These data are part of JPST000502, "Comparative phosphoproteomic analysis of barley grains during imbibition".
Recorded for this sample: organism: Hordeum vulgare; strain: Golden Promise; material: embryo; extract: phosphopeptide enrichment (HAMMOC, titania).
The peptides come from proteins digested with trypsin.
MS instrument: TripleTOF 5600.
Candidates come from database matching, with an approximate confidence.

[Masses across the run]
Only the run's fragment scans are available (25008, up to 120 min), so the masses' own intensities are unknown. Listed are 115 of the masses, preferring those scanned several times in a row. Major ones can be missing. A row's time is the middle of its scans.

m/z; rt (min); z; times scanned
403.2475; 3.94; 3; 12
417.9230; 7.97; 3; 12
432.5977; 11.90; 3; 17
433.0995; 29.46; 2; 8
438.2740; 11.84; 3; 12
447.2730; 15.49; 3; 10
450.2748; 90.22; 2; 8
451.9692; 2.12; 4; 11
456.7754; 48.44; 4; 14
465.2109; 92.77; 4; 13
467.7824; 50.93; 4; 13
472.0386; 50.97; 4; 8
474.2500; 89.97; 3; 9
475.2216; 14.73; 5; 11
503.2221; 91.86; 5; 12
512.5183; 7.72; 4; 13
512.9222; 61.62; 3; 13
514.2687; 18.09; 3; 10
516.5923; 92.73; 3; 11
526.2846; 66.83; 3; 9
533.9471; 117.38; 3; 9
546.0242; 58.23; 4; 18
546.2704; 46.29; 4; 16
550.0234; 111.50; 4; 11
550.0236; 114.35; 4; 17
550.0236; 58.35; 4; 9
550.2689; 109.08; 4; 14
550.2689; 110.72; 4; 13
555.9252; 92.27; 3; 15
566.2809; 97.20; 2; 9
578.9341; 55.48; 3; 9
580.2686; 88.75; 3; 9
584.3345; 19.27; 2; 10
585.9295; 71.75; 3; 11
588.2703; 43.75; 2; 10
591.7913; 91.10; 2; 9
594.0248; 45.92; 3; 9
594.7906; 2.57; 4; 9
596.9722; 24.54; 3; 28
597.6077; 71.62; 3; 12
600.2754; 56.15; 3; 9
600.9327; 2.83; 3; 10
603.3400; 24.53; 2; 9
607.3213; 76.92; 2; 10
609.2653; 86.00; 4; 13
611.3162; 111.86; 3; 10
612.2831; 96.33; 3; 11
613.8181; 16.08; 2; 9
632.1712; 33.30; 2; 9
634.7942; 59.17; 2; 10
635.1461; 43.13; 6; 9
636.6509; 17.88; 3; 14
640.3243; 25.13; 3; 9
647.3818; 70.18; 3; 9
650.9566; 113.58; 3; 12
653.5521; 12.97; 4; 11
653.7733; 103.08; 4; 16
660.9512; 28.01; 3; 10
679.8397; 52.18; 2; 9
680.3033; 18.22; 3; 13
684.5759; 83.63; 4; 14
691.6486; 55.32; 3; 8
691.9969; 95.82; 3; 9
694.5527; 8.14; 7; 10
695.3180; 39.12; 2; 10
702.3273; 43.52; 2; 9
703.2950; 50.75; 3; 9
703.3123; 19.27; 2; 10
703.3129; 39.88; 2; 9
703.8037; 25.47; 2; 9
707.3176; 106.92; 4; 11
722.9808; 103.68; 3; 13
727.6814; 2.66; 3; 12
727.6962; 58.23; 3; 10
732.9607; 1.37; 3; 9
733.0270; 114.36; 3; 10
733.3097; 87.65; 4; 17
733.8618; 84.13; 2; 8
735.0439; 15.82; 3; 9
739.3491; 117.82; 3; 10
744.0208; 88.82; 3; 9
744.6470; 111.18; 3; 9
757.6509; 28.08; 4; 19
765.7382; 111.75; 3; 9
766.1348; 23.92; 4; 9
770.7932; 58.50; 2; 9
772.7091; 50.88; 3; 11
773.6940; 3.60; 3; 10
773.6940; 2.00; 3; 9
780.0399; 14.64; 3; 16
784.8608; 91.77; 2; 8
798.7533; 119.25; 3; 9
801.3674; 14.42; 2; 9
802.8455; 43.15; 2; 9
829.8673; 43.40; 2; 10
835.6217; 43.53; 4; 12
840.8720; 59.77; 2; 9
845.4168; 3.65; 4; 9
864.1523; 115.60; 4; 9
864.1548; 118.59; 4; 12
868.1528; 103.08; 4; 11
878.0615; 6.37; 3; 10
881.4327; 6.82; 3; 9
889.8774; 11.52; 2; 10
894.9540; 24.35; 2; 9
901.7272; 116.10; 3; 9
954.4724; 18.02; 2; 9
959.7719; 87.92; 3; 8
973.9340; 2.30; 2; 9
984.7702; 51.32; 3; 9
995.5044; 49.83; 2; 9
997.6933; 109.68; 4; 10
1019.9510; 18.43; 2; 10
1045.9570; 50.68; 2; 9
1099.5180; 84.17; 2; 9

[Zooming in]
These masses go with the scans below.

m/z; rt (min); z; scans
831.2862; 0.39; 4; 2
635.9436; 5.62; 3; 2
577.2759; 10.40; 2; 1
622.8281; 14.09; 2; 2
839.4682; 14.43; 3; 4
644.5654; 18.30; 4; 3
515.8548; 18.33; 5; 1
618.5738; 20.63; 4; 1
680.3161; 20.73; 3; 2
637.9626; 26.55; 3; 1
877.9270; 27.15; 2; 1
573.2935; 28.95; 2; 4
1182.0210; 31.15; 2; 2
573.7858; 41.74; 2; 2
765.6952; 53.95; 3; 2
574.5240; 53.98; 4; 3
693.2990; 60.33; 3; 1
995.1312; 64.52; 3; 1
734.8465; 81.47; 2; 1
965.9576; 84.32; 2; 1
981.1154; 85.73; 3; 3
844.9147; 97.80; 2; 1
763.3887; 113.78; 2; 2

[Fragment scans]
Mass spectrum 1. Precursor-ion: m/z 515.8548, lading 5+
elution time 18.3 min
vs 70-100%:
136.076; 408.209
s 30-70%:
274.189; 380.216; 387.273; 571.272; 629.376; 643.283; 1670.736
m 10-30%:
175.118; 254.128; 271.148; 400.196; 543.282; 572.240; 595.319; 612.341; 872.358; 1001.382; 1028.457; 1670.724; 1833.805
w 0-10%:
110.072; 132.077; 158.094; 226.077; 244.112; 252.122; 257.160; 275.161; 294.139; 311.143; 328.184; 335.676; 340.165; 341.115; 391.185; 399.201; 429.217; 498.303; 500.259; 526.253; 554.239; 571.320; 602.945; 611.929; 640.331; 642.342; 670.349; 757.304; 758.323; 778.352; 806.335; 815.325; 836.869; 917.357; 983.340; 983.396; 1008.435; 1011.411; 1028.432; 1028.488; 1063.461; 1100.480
Peaks accounted for: imm. H at 110.072; imm. Y at 136.076; y1-NH3 at 158.094; y1 at 175.118; b2-NH3 at 254.128; y2-NH3 at 257.160; b2 at 271.148; y2 at 274.189; b5²⁺ at 335.676; a3 at 380.216; y3 at 387.273; b3-NH3 at 391.185; b6²⁺ at 400.196; b3 at 408.209; y4-NH3 at 498.303; a4 at 543.282; b4-NH3 at 554.239; b4 at 571.272; b16³⁺ at 611.929; y5-NH3 at 612.341; y5 at 629.376; b5 at 670.349; b14²⁺ at 778.352; b9-NH3 at 1011.411; b9 at 1028.457; b15 at 1670.724; b16 at 1833.805
Sequence: RNHYVEGGDAGNREDYINQLVR [secure, 99%]

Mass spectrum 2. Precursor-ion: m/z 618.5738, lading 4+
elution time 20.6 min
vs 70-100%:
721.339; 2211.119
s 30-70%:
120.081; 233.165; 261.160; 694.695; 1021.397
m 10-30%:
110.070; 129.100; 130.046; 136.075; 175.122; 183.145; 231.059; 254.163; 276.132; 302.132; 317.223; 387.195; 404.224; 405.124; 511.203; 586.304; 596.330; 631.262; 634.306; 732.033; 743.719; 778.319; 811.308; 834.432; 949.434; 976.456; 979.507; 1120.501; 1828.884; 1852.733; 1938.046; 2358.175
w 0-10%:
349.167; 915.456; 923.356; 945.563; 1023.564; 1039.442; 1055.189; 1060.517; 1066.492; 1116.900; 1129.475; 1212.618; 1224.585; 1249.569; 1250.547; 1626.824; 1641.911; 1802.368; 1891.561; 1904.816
Peaks accounted for: imm. F at 120.081; y1 at 175.122; a2 at 233.165; b2 at 261.160; y3-NH3 at 387.195; y3 at 404.224; y6 at 1039.442; y8 at 1249.569; y17 at 2211.119; y18 at 2358.175
Sequence: IFPRPTSGPLRPIVQC(gsh)QTR [uncertain, 40%]

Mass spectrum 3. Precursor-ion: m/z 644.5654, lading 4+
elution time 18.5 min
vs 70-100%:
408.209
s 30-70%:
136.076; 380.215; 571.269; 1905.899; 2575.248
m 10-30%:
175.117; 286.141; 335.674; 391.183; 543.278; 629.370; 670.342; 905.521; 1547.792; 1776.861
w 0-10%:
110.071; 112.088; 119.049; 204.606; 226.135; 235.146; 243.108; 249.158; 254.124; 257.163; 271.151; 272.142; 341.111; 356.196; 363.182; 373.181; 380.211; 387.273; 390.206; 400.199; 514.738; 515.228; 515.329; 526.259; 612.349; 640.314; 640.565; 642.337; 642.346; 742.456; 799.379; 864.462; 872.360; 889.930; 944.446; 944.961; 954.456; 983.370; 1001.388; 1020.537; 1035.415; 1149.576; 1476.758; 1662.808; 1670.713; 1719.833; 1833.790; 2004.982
The same neutral mass as scan 1, at another charge and at about the same time. Recurring here: that scan's b5, b5²⁺, b6²⁺, b15, b16, y1, y3 and y5.
Peaks accounted for: imm. H at 110.071; imm. R-NH3 at 112.088; imm. Y at 136.076; y1 at 175.117; b3²⁺ at 204.606; int. NQ at 243.108; b2-NH3 at 254.124; y2-NH3 at 257.163; b2 at 271.151; b4²⁺ at 286.141; b5²⁺ at 335.674; a3 at 380.215; y3 at 387.273; b3-H2O at 390.206; b3-NH3 at 391.183; b6²⁺ at 400.199; b3 at 408.209; b9²⁺ at 514.738; y4 at 515.329; a4 at 543.278; b4 at 571.269; y5-NH3 at 612.349; y5 at 629.370; p-NH3⁴⁺ at 640.314; p-NH3⁴⁺ iso1 at 640.565; a5 at 642.346; b5 at 670.342; y6 at 742.456; b6 at 799.379; y7 at 905.521; y17-H2O²⁺ at 944.446; y17-NH3²⁺ at 944.961; y8 at 1020.537; y9 at 1149.576; y12 at 1476.758; y13 at 1547.792; y14 at 1662.808; b15 at 1670.713; y15 at 1719.833; y16 at 1776.861; b16 at 1833.790; y17 at 1905.899; y18 at 2004.982; p at 2575.248
Sequence: RNHYVEGGDAGNREDYINQLVR [secure, 99%]

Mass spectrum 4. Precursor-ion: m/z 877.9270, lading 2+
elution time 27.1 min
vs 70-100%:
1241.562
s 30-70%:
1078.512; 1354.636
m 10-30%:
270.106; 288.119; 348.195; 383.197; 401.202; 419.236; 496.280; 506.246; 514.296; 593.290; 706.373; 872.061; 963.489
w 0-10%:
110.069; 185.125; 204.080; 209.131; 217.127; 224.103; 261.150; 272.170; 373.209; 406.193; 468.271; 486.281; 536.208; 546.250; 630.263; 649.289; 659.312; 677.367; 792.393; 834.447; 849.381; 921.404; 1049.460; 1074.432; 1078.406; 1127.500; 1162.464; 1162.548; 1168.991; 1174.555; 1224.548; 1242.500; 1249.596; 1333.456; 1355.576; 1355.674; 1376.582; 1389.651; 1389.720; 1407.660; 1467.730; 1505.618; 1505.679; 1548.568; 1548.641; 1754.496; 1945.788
Peaks accounted for: b3-H2O at 270.106; b3 at 288.119; a4 at 373.209; b4-H2O at 383.197; b4 at 401.202; b5-H2O at 496.280; b5 at 514.296; y6 at 593.290; y7 at 706.373; b7 at 792.393; y8 at 834.447; b8 at 921.404; y9 at 963.489; b9 at 1049.460; y10 at 1078.512; b10 at 1162.548; y11-NH3 at 1224.548; y11 at 1241.562; b11 at 1249.596; y12 at 1354.636; b13-H2O at 1389.651; b13 at 1407.660; y13 at 1467.730
Sequence: ESALLYDEQLSSASNK [secure, 99%]

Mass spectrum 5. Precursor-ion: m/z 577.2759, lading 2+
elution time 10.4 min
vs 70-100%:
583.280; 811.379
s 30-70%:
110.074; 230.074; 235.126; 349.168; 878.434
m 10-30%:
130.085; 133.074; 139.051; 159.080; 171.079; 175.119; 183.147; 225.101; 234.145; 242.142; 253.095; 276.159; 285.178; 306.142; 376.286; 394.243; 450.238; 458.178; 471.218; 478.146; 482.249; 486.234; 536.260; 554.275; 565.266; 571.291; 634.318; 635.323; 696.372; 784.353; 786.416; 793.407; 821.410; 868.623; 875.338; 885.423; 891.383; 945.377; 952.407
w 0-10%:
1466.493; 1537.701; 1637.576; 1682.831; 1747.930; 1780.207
Peaks accounted for: imm. H at 110.074; y1-NH3 at 130.085; b3 at 230.074; y3 at 349.168; b5 at 458.178; y9-H2O²⁺ at 482.249; y4 at 486.234; y5-H2O at 565.266; y5 at 583.280; y6 at 696.372; y7 at 811.379
Sequence: DGGLDIPHSDK [secure, 98%]

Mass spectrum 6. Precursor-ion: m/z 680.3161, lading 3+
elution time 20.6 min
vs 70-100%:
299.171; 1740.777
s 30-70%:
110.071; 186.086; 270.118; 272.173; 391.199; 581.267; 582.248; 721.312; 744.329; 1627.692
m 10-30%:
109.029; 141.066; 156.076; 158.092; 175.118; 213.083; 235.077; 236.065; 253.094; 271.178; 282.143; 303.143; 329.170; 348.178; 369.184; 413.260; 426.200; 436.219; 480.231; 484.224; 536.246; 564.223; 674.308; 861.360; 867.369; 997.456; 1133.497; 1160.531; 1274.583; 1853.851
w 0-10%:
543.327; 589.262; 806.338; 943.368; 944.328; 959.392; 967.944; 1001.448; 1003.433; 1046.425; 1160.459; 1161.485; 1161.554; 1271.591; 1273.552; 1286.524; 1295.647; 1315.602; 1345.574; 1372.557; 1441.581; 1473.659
Peaks accounted for: imm. H at 110.071; y1 at 156.076; a2 at 158.092; b2 at 186.086; y2-NH3 at 253.094; y2 at 270.118; a3 at 271.178; b3-NH3 at 282.143; b3 at 299.171; y3 at 369.184; int. PDVN at 426.200; y4 at 484.224; y5 at 581.267; p-H2O³⁺ at 674.308; y13²⁺ at 721.312; y6 at 744.329; y10 at 1133.497; y13 at 1441.581; y14 at 1627.692; y15 at 1740.777; y16 at 1853.851
Sequence: NAIIWGNHSSSQYPDVNH [secure, 99%]

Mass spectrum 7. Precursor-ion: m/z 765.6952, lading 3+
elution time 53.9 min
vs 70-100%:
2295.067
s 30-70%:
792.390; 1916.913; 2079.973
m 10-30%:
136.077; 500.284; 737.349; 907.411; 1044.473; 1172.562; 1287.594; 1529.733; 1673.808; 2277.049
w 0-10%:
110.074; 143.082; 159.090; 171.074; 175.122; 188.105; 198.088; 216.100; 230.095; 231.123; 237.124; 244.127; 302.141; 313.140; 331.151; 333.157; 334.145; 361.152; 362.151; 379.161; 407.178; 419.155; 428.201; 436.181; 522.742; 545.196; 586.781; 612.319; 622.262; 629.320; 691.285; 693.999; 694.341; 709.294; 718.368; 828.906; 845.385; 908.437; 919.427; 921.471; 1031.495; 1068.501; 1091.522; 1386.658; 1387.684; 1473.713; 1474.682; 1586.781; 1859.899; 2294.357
Peaks accounted for: imm. H at 110.074; imm. Y at 136.077; imm. W at 159.090; y1 at 175.122; a2 at 188.105; b2-H2O at 198.088; b2 at 216.100; int. DK at 244.127; b3-H2O at 361.152; b3 at 379.161; b4-NH3 at 419.155; b4 at 436.181; y4 at 500.284; y8²⁺ at 522.742; int. HDYE at 545.196; y9²⁺ at 586.781; b5 at 622.262; y5 at 629.320; b6-H2O at 691.285; y17³⁺ at 693.999; b6 at 709.294; y12²⁺ at 737.349; y6 at 792.390; y14-NH3²⁺ at 828.906; y7 at 907.411; y17-H2O²⁺ at 1031.495; y8 at 1044.473; y9 at 1172.562; y10 at 1287.594; y11 at 1386.658; y12 at 1473.713; y13 at 1586.781; y14 at 1673.808; y15 at 1859.899; y16 at 1916.913; y17 at 2079.973; p at 2295.067
Sequence: NTYGWSISVDKHDYEPLDR [secure, 99%]

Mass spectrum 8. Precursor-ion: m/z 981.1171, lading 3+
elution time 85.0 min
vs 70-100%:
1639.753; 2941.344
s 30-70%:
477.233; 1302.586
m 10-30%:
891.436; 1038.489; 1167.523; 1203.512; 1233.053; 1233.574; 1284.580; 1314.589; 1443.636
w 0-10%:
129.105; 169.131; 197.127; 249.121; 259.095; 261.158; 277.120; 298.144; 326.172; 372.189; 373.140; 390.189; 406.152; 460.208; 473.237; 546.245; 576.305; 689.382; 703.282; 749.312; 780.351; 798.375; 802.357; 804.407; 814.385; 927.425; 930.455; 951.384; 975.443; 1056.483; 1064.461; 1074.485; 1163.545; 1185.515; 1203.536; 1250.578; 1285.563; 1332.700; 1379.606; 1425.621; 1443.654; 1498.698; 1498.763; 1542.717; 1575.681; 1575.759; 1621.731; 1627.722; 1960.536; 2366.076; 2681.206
Peaks accounted for: int. EE at 259.095; y2 at 261.158; int. EF at 277.120; int. EVP at 326.172; y3-H2O at 372.189; b3 at 373.140; y4-NH3 at 460.208; int. PVEF at 473.237; y4 at 477.233; y5 at 576.305; y6 at 689.382; b7-H2O at 780.351; b7 at 798.375; y7 at 804.407; b14²⁺ at 814.385; y8 at 891.436; b8-H2O at 927.425; p-NH3³⁺ at 975.443; y9 at 1038.489; b9-H2O at 1056.483; b9 at 1074.485; y20-H2O²⁺ at 1163.545; y10 at 1167.523; b10-H2O at 1185.515; b10 at 1203.512; b21²⁺ at 1233.053; b11-H2O at 1284.580; b11-NH3 at 1285.563; b11 at 1302.586; y11 at 1314.589; y12-H2O at 1425.621; y12 at 1443.636; b13 at 1498.698; y13 at 1542.717; y14-CH4SO at 1575.759; y14-H2O at 1621.731; b14 at 1627.722; y14 at 1639.753; b20 at 2366.076; b23 at 2681.206; p at 2941.344
Sequence: ENEKPAEFEEVPVEFEM(ox)SDLVSENK [secure, 99%]

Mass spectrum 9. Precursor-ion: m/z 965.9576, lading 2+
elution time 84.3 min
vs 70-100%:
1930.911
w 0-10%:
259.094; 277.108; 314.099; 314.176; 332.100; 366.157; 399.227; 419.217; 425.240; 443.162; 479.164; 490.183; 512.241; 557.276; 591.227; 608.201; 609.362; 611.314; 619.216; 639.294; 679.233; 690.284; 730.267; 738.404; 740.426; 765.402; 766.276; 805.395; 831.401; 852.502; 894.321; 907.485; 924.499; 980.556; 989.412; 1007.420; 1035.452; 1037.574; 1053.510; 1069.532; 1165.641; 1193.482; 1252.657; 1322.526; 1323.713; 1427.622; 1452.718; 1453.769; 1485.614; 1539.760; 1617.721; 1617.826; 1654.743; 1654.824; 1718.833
Peaks accounted for: y2-H2O at 259.094; y2 at 277.108; int. PVVE at 425.240; y4 at 479.164; y5 at 608.201; b6 at 609.362; int. PVVEW at 611.314; y6 at 679.233; b7 at 738.404; y7 at 766.276; y8 at 894.321; b8-NH3 at 907.485; b8 at 924.499; y9-H2O at 989.412; y9 at 1007.420; b9 at 1037.574; b10 at 1165.641; y10 at 1193.482; b11 at 1252.657; y11 at 1322.526; b12 at 1323.713; b14 at 1539.760; y14 at 1617.721; b15 at 1654.824
Sequence: NAKPVVEWLQSAESDEE [secure, 99%]

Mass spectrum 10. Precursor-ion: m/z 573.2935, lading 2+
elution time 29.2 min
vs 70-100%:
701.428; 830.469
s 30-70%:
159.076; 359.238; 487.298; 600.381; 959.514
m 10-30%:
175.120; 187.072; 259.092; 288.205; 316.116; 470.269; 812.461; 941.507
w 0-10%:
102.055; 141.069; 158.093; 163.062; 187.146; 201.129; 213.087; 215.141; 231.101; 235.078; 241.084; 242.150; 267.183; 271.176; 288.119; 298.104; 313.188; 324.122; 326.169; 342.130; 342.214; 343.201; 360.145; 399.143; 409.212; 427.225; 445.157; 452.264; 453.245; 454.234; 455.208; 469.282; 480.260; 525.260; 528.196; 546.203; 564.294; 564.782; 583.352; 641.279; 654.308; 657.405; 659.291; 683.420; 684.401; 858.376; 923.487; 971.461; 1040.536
Peaks accounted for: imm. E at 102.055; y1-NH3 at 158.093; a2 at 159.076; y1 at 175.120; b2 at 187.072; int. LQ at 242.150; int. EE at 259.092; y2-NH3 at 271.176; a3 at 288.119; y2 at 288.205; b3-H2O at 298.104; int. LQA at 313.188; b3 at 316.116; y3-NH3 at 342.214; y3 at 359.238; b4 at 445.157; y4-NH3 at 470.269; y8²⁺ at 480.260; y4 at 487.298; b5-H2O at 528.196; b5 at 546.203; p-H2O²⁺ at 564.294; p-NH3²⁺ at 564.782; y5-NH3 at 583.352; y5 at 600.381; b6-H2O at 641.279; b6 at 659.291; y6-H2O at 683.420; y6-NH3 at 684.401; y6 at 701.428; y7-H2O at 812.461; y7 at 830.469; b8 at 858.376; y8-H2O at 941.507; y8 at 959.514; b9 at 971.461
Sequence: DAEETLQALR [secure, 99%]

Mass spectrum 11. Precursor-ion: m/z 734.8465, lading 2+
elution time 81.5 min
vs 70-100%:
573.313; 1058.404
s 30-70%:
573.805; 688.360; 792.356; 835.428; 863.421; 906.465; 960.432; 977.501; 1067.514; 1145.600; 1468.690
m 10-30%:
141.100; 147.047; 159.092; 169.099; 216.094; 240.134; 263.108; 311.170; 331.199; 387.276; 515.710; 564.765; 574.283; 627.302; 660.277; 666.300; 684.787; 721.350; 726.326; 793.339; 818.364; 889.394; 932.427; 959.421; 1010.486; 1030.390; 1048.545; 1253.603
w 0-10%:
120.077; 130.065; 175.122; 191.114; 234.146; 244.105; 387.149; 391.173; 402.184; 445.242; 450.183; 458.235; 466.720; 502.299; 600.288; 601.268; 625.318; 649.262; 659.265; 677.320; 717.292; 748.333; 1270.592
Peaks accounted for: imm. W at 159.092; b2 at 216.094; y2 at 234.146; y3 at 331.199; int. WGF at 391.173; b3 at 402.184; y4 at 445.242; y5 at 574.283; y11²⁺ at 627.302; b6-NH3 at 660.277; y6 at 721.350; p-NH3²⁺ at 726.326; b7 at 748.333; y8 at 863.421; y9 at 1010.486; y10 at 1067.514; y11 at 1253.603; p at 1468.690
Sequence: TNWGFAAFENPSK [secure, 99%]

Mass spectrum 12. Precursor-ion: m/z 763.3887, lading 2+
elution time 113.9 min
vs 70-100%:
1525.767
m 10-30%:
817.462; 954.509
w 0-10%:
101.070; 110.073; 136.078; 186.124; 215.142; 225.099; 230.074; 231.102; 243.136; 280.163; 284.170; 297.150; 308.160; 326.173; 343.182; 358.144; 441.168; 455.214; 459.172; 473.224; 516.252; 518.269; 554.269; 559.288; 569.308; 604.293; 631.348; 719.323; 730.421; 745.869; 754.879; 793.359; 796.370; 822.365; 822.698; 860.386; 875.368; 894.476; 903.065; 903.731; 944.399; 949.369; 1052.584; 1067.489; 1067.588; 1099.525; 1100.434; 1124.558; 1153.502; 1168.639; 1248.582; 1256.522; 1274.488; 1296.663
Peaks accounted for: imm. Q at 101.070; imm. H at 110.073; b2 at 230.074; b4-H2O at 441.168; y5 at 518.269; y6 at 631.348; y7 at 730.421; p-NH3²⁺ at 754.879; b7 at 796.370; y8 at 817.462; y9 at 954.509; y10 at 1067.588; y11 at 1168.639; p at 1525.767
Sequence: DNQTIHSVLGTANR [secure, 99%]

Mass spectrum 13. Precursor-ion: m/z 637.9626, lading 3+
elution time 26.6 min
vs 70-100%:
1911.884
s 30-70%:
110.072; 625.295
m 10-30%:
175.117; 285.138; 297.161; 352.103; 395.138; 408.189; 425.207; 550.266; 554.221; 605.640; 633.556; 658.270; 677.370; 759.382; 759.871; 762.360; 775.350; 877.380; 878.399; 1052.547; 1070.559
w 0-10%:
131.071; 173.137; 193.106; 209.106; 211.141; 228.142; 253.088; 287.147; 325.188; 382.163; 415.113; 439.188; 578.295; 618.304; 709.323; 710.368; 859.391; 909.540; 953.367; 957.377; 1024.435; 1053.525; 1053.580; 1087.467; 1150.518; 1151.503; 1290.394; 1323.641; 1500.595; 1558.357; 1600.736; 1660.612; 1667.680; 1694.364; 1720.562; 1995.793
Peaks accounted for: imm. H at 110.072; y1 at 175.117; b2 at 228.142; b3-H3PO4 at 297.161; b3 at 395.138; y3-NH3 at 408.189; y3 at 425.207; y7²⁺ at 439.188; b6-H3PO4 at 578.295; y5 at 625.295; b6-H2O at 658.270; b7-H3PO4 at 677.370; y13²⁺ at 759.382; y6 at 762.360; b7 at 775.350; y7 at 877.380; y8 at 1024.435; b10-H3PO4 at 1052.547; b10 at 1150.518; y11 at 1323.641; y14-NH3 at 1667.680
Sequence: ARS(ph)PPSVLFDHAEYSR [secure, 99%]

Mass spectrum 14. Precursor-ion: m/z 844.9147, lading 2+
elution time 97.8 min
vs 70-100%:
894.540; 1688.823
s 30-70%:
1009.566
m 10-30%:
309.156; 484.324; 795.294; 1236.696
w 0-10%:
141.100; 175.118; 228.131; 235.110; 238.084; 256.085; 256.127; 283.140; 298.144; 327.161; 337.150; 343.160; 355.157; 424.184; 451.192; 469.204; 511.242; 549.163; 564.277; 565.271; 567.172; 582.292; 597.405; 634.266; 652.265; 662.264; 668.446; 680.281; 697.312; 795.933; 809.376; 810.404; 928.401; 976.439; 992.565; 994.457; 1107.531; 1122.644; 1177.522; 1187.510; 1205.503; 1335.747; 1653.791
Peaks accounted for: y1 at 175.118; int. NID at 343.160; b4-H3PO4 at 355.157; b5-H3PO4 at 469.204; y4 at 484.324; b5-H2O at 549.163; b5 at 567.172; b6-H3PO4 at 582.292; y5 at 597.405; b6-H2O at 662.264; y6 at 668.446; b7-H3PO4 at 697.312; b7 at 795.294; p-H3PO4²⁺ at 795.933; y8 at 894.540; b10-H3PO4 at 994.457; y9 at 1009.566; b11-H3PO4 at 1107.531; y10 at 1122.644; b11-H2O at 1187.510; b11 at 1205.503; y11 at 1236.696; y12 at 1335.747; p at 1688.823
Sequence: EGS(ph)VNIDPEALPLVR [secure, 99%]

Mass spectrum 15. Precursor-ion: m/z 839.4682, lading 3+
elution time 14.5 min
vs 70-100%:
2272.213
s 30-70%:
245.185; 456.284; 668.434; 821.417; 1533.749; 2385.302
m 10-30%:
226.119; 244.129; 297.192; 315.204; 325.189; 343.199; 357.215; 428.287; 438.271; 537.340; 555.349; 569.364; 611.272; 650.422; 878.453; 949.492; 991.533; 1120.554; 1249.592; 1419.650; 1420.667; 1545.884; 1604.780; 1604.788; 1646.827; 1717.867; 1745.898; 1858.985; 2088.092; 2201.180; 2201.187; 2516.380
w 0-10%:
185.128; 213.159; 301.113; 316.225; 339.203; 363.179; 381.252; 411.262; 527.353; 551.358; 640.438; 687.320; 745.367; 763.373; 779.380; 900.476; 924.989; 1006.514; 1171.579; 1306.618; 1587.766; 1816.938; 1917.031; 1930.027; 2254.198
Peaks accounted for: a4 at 315.204; b4-H2O at 325.189; b4 at 343.199
Sequence: GTLAWVDLSGTIVLW(kyn)DVLGKGRR [outside chance, 15%]; alternatively GTLAW(kyn)VDLSGTIVLWDVLGKGRR [outside chance, 15%]; alternatively ITAGITGLSEVQFDVERRVKPLS with an M+1 precursor [outside chance, 15%]

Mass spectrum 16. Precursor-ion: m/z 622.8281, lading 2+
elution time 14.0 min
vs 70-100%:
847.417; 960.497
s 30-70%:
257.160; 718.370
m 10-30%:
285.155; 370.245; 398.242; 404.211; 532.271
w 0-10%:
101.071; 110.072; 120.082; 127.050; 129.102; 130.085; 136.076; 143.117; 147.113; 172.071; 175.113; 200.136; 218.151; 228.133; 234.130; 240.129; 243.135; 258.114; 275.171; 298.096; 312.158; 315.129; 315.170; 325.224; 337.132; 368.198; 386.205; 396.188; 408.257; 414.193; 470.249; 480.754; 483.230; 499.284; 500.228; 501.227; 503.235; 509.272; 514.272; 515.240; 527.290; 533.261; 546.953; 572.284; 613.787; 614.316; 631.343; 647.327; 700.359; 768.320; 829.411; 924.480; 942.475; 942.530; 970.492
Peaks accounted for: imm. Q at 101.071; y1-H2O at 129.102; y1-NH3 at 130.085; y1 at 147.113; b3 at 172.071; y2 at 218.151; int. VQ at 228.133; int. LE at 243.135; y3-H2O at 257.160; y3 at 275.171; b4 at 285.155; int. QEG at 315.129; a5 at 370.245; y4-H2O at 386.205; b5 at 398.242; y4 at 404.211; y9²⁺ at 480.754; b6-H2O at 509.272; y5-H2O at 514.272; y5-NH3 at 515.240; b6 at 527.290; y5 at 532.271; b7 at 614.316; y6 at 631.343; y7-H2O at 700.359; y7 at 718.370; y8-H2O at 829.411; y8 at 847.417; y9-H2O at 942.475; y9 at 960.497; b10 at 970.492
Sequence: GGGILESVQEGAK [secure, 99%]

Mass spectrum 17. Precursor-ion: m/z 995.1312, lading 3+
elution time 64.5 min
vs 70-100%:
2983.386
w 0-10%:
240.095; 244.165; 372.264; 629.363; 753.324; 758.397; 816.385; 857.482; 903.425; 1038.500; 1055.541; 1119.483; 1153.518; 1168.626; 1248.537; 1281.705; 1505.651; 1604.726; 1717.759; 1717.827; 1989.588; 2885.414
Peaks accounted for: y2 at 244.165; y3 at 372.264; y5 at 629.363; b14²⁺ at 753.324; y6 at 758.397; b8 at 816.385; y7 at 857.482; b9 at 903.425; y9-H3PO4 at 1055.541; b11 at 1119.483; y9 at 1153.518; y10-H3PO4 at 1168.626; b12 at 1248.537; y11-H3PO4 at 1281.705; b14 at 1505.651; b15 at 1604.726; b16 at 1717.759; y14-H2O at 1717.827; p at 2983.386
Sequence: REEASGSVSSEEQEVILS(ph)EVEEQKPK [secure, 99%]

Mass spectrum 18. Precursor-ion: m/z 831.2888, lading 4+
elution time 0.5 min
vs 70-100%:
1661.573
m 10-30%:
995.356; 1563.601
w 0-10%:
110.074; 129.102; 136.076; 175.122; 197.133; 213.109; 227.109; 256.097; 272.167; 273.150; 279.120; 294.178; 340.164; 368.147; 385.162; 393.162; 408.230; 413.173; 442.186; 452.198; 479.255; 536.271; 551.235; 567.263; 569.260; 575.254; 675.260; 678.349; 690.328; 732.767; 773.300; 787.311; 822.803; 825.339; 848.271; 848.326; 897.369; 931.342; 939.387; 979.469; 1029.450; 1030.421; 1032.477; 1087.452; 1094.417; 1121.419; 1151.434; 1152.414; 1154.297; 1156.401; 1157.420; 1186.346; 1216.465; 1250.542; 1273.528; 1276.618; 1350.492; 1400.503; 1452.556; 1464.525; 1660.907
Peaks accounted for: y1-H2O at 129.102; imm. Y at 136.076; y7-NH3 at 848.326; y19-H2O²⁺ at 1156.401; p²⁺ at 1661.573
Sequence: TDYPEEEEEEEEEEDDDDDDDESEEEK [outside chance, 35%]

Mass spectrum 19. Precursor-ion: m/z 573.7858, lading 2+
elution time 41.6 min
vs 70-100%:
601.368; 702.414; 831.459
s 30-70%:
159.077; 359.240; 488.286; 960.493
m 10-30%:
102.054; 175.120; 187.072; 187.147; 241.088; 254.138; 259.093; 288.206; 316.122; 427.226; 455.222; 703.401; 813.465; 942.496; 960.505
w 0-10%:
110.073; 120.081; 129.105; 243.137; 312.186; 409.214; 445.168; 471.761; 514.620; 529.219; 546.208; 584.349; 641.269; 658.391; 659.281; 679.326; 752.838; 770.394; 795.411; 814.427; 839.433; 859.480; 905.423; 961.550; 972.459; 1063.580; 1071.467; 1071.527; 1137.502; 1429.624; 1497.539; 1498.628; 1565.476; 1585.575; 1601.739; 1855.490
Against scan 10, this peptide measures about 0.98 Da heavier. The peaks in common include scan 10's b2, b5, b6, y1, y2 and y3. Moved by the same mass: scan 10's b9 to 972.459, y4 to 488.286, y5 to 601.368, y6 to 702.414, y7 to 831.459.
Peaks accounted for: a2 at 159.077; y1 at 175.120; b2 at 187.072; int. LQ(deam) at 243.137; int. EE at 259.093; y2 at 288.206; y3 at 359.240; y4 at 488.286; b5 at 546.208; y5-NH3 at 584.349; y5 at 601.368; b6 at 659.281; y6 at 702.414; y7-NH3 at 814.427; y7 at 831.459; y8-H2O at 942.496; y8 at 960.505; b9 at 972.459
Sequence: DAEETLQ(deam)ALR [secure, 99%]

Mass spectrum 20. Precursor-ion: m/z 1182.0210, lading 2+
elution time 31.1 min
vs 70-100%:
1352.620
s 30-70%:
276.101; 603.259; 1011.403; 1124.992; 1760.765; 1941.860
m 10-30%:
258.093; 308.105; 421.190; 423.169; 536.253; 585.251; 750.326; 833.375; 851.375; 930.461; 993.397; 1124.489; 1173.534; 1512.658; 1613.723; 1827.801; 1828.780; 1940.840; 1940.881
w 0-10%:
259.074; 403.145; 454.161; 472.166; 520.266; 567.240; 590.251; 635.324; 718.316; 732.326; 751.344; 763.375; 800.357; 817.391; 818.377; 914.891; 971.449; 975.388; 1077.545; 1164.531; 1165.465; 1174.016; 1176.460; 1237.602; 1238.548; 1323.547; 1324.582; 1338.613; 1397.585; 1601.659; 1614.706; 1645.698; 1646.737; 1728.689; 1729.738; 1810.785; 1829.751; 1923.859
Peaks accounted for: y2 at 276.101; int. FC(cam) at 308.105; b4 at 403.145; int. IFC(cam) at 421.190; y3 at 423.169; b5-H2O at 472.166; y4 at 536.253; b6-H2O at 585.251; int. PGGTNY at 590.251; b6 at 603.259; y5 at 635.324; b7-H2O at 732.326; b7 at 750.326; y6 at 763.375; b8-H2O at 833.375; b8 at 851.375; b9-H2O at 993.397; b9 at 1011.403; y9-NH3 at 1124.489; b11 at 1165.465; y11-NH3 at 1238.548; b13 at 1323.547; y12 at 1352.620; y13 at 1512.658; y14 at 1613.723; b16 at 1728.689; y15 at 1760.765; b17-NH3 at 1810.785; b17 at 1827.801; b18-NH3 at 1923.859; b18 at 1940.881
Sequence: DDATSIFTC(cam)PGGTNYQVIFC(cam)P [secure, 99%]

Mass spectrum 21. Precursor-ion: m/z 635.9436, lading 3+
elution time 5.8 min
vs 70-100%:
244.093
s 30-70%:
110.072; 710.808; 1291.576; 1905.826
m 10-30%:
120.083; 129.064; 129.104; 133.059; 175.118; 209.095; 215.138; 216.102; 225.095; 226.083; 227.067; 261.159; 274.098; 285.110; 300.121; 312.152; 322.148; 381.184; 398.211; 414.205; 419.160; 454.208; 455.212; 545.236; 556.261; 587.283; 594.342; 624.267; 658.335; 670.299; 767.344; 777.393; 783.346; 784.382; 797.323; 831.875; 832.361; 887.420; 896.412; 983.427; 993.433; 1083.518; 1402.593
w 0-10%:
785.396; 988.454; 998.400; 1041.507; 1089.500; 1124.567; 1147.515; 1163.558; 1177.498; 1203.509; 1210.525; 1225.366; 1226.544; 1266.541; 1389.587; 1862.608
Peaks accounted for: imm. H at 110.072; y1-H2O at 129.104; a2 at 216.102; b2-H2O at 226.083; b2-NH3 at 227.067; b2 at 244.093; y2 at 261.159; y3-NH3 at 381.184; y3 at 398.211; y5-CH4SO at 594.342; y5 at 658.335; y10²⁺ at 710.808; y12²⁺ at 831.875; y8 at 1266.541; y10-H2O at 1402.593; p at 1905.826
Sequence: DQLEPGC(gsh)SILM(ox)HNK [outside chance, 35%]

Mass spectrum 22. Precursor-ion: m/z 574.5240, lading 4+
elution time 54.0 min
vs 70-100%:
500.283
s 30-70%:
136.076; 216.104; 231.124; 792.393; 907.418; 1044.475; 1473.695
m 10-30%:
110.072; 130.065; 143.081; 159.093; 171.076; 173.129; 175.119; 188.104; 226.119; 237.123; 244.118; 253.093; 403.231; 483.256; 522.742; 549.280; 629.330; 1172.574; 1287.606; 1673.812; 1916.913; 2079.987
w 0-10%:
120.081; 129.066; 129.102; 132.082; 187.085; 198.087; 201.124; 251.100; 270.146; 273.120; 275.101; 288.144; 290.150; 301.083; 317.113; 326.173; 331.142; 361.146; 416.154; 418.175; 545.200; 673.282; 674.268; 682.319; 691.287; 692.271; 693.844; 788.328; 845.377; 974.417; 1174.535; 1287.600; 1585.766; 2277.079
The same neutral mass as scan 7, in a different charge state and at about the same time. The peaks in common include scan 7's y8, y8²⁺, y9, y10, y12, y14, y16 and y17.
Peaks accounted for: imm. H at 110.072; imm. Y at 136.076; imm. W at 159.093; int. SI-CO at 173.129; y1 at 175.119; a2 at 188.104; b2-H2O at 198.087; int. SI at 201.124; int. HD at 253.093; y2-NH3 at 273.120; y2 at 290.150; int. PLD at 326.173; int. GWS at 331.142; b3-H2O at 361.146; y3 at 403.231; int. HDY at 416.154; b4-H2O at 418.175; y4-NH3 at 483.256; y4 at 500.283; y8²⁺ at 522.742; int. HDYE at 545.200; y5 at 629.330; b6-H2O at 691.287; b6-NH3 at 692.271; y11²⁺ at 693.844; y6 at 792.393; y7 at 907.418; y8 at 1044.475; y9 at 1172.574; y10 at 1287.600; y12 at 1473.695; y14 at 1673.812; y16 at 1916.913; y17 at 2079.987
Sequence: NTYGWSISVDKHDYEPLDR [secure, 99%]

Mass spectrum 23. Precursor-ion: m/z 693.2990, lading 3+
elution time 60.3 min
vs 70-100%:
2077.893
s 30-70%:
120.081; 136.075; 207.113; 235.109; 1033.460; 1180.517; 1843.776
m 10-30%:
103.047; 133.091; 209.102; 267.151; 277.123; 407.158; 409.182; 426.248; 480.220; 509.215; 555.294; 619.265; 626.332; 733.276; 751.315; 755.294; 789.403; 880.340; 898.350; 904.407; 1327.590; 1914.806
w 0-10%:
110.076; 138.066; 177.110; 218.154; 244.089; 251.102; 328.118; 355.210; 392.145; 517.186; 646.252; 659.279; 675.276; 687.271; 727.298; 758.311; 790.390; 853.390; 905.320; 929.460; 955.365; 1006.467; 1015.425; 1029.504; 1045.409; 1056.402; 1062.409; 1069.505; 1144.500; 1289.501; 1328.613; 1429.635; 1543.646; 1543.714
Peaks accounted for: imm. F at 120.081; imm. Y at 136.075; a2 at 207.113; int. AH at 209.102; y2 at 218.154; b2 at 235.109; y3 at 355.210; int. FED at 392.145; b4 at 407.158; int. AEAH at 409.182; y4 at 426.248; y5 at 555.294; y6 at 626.332; b7-H2O at 733.276; y7 at 789.403; b8-H2O at 880.340; b8 at 898.350; y8 at 904.407; y9 at 1033.460; b9 at 1045.409; y10 at 1180.517; b11 at 1289.501; y11 at 1327.590; y13 at 1543.646; y16 at 1843.776; y17 at 1914.806; p at 2077.893
Sequence: YAGDQDTFFEDYAEAHAK [secure, 99%]

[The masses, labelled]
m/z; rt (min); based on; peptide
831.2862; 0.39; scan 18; TDYPEEEEEEEEEEDDDDDDDESEEEK (only a guess)
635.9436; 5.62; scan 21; DQLEPGC(gsh)SILM(ox)HNK (only a guess)
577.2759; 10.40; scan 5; DGGLDIPHSDK
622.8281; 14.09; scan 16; GGGILESVQEGAK
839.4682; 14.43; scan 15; GTLAWVDLSGTIVLW(kyn)DVLGKGRR (only a guess)
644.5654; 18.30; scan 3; RNHYVEGGDAGNREDYINQLVR
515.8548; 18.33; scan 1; RNHYVEGGDAGNREDYINQLVR
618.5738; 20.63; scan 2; IFPRPTSGPLRPIVQC(gsh)QTR (only a guess)
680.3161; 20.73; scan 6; NAIIWGNHSSSQYPDVNH
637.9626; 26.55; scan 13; ARS(ph)PPSVLFDHAEYSR
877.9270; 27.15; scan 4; ESALLYDEQLSSASNK
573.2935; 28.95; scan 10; DAEETLQALR
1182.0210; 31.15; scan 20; DDATSIFTC(cam)PGGTNYQVIFC(cam)P
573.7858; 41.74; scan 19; DAEETLQ(deam)ALR
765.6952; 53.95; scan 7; NTYGWSISVDKHDYEPLDR
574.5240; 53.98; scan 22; NTYGWSISVDKHDYEPLDR
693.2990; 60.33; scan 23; YAGDQDTFFEDYAEAHAK
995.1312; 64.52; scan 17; REEASGSVSSEEQEVILS(ph)EVEEQKPK
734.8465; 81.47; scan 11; TNWGFAAFENPSK
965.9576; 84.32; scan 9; NAKPVVEWLQSAESDEE
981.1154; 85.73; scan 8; ENEKPAEFEEVPVEFEM(ox)SDLVSENK
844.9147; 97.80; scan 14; EGS(ph)VNIDPEALPLVR
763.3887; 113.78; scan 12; DNQTIHSVLGTANR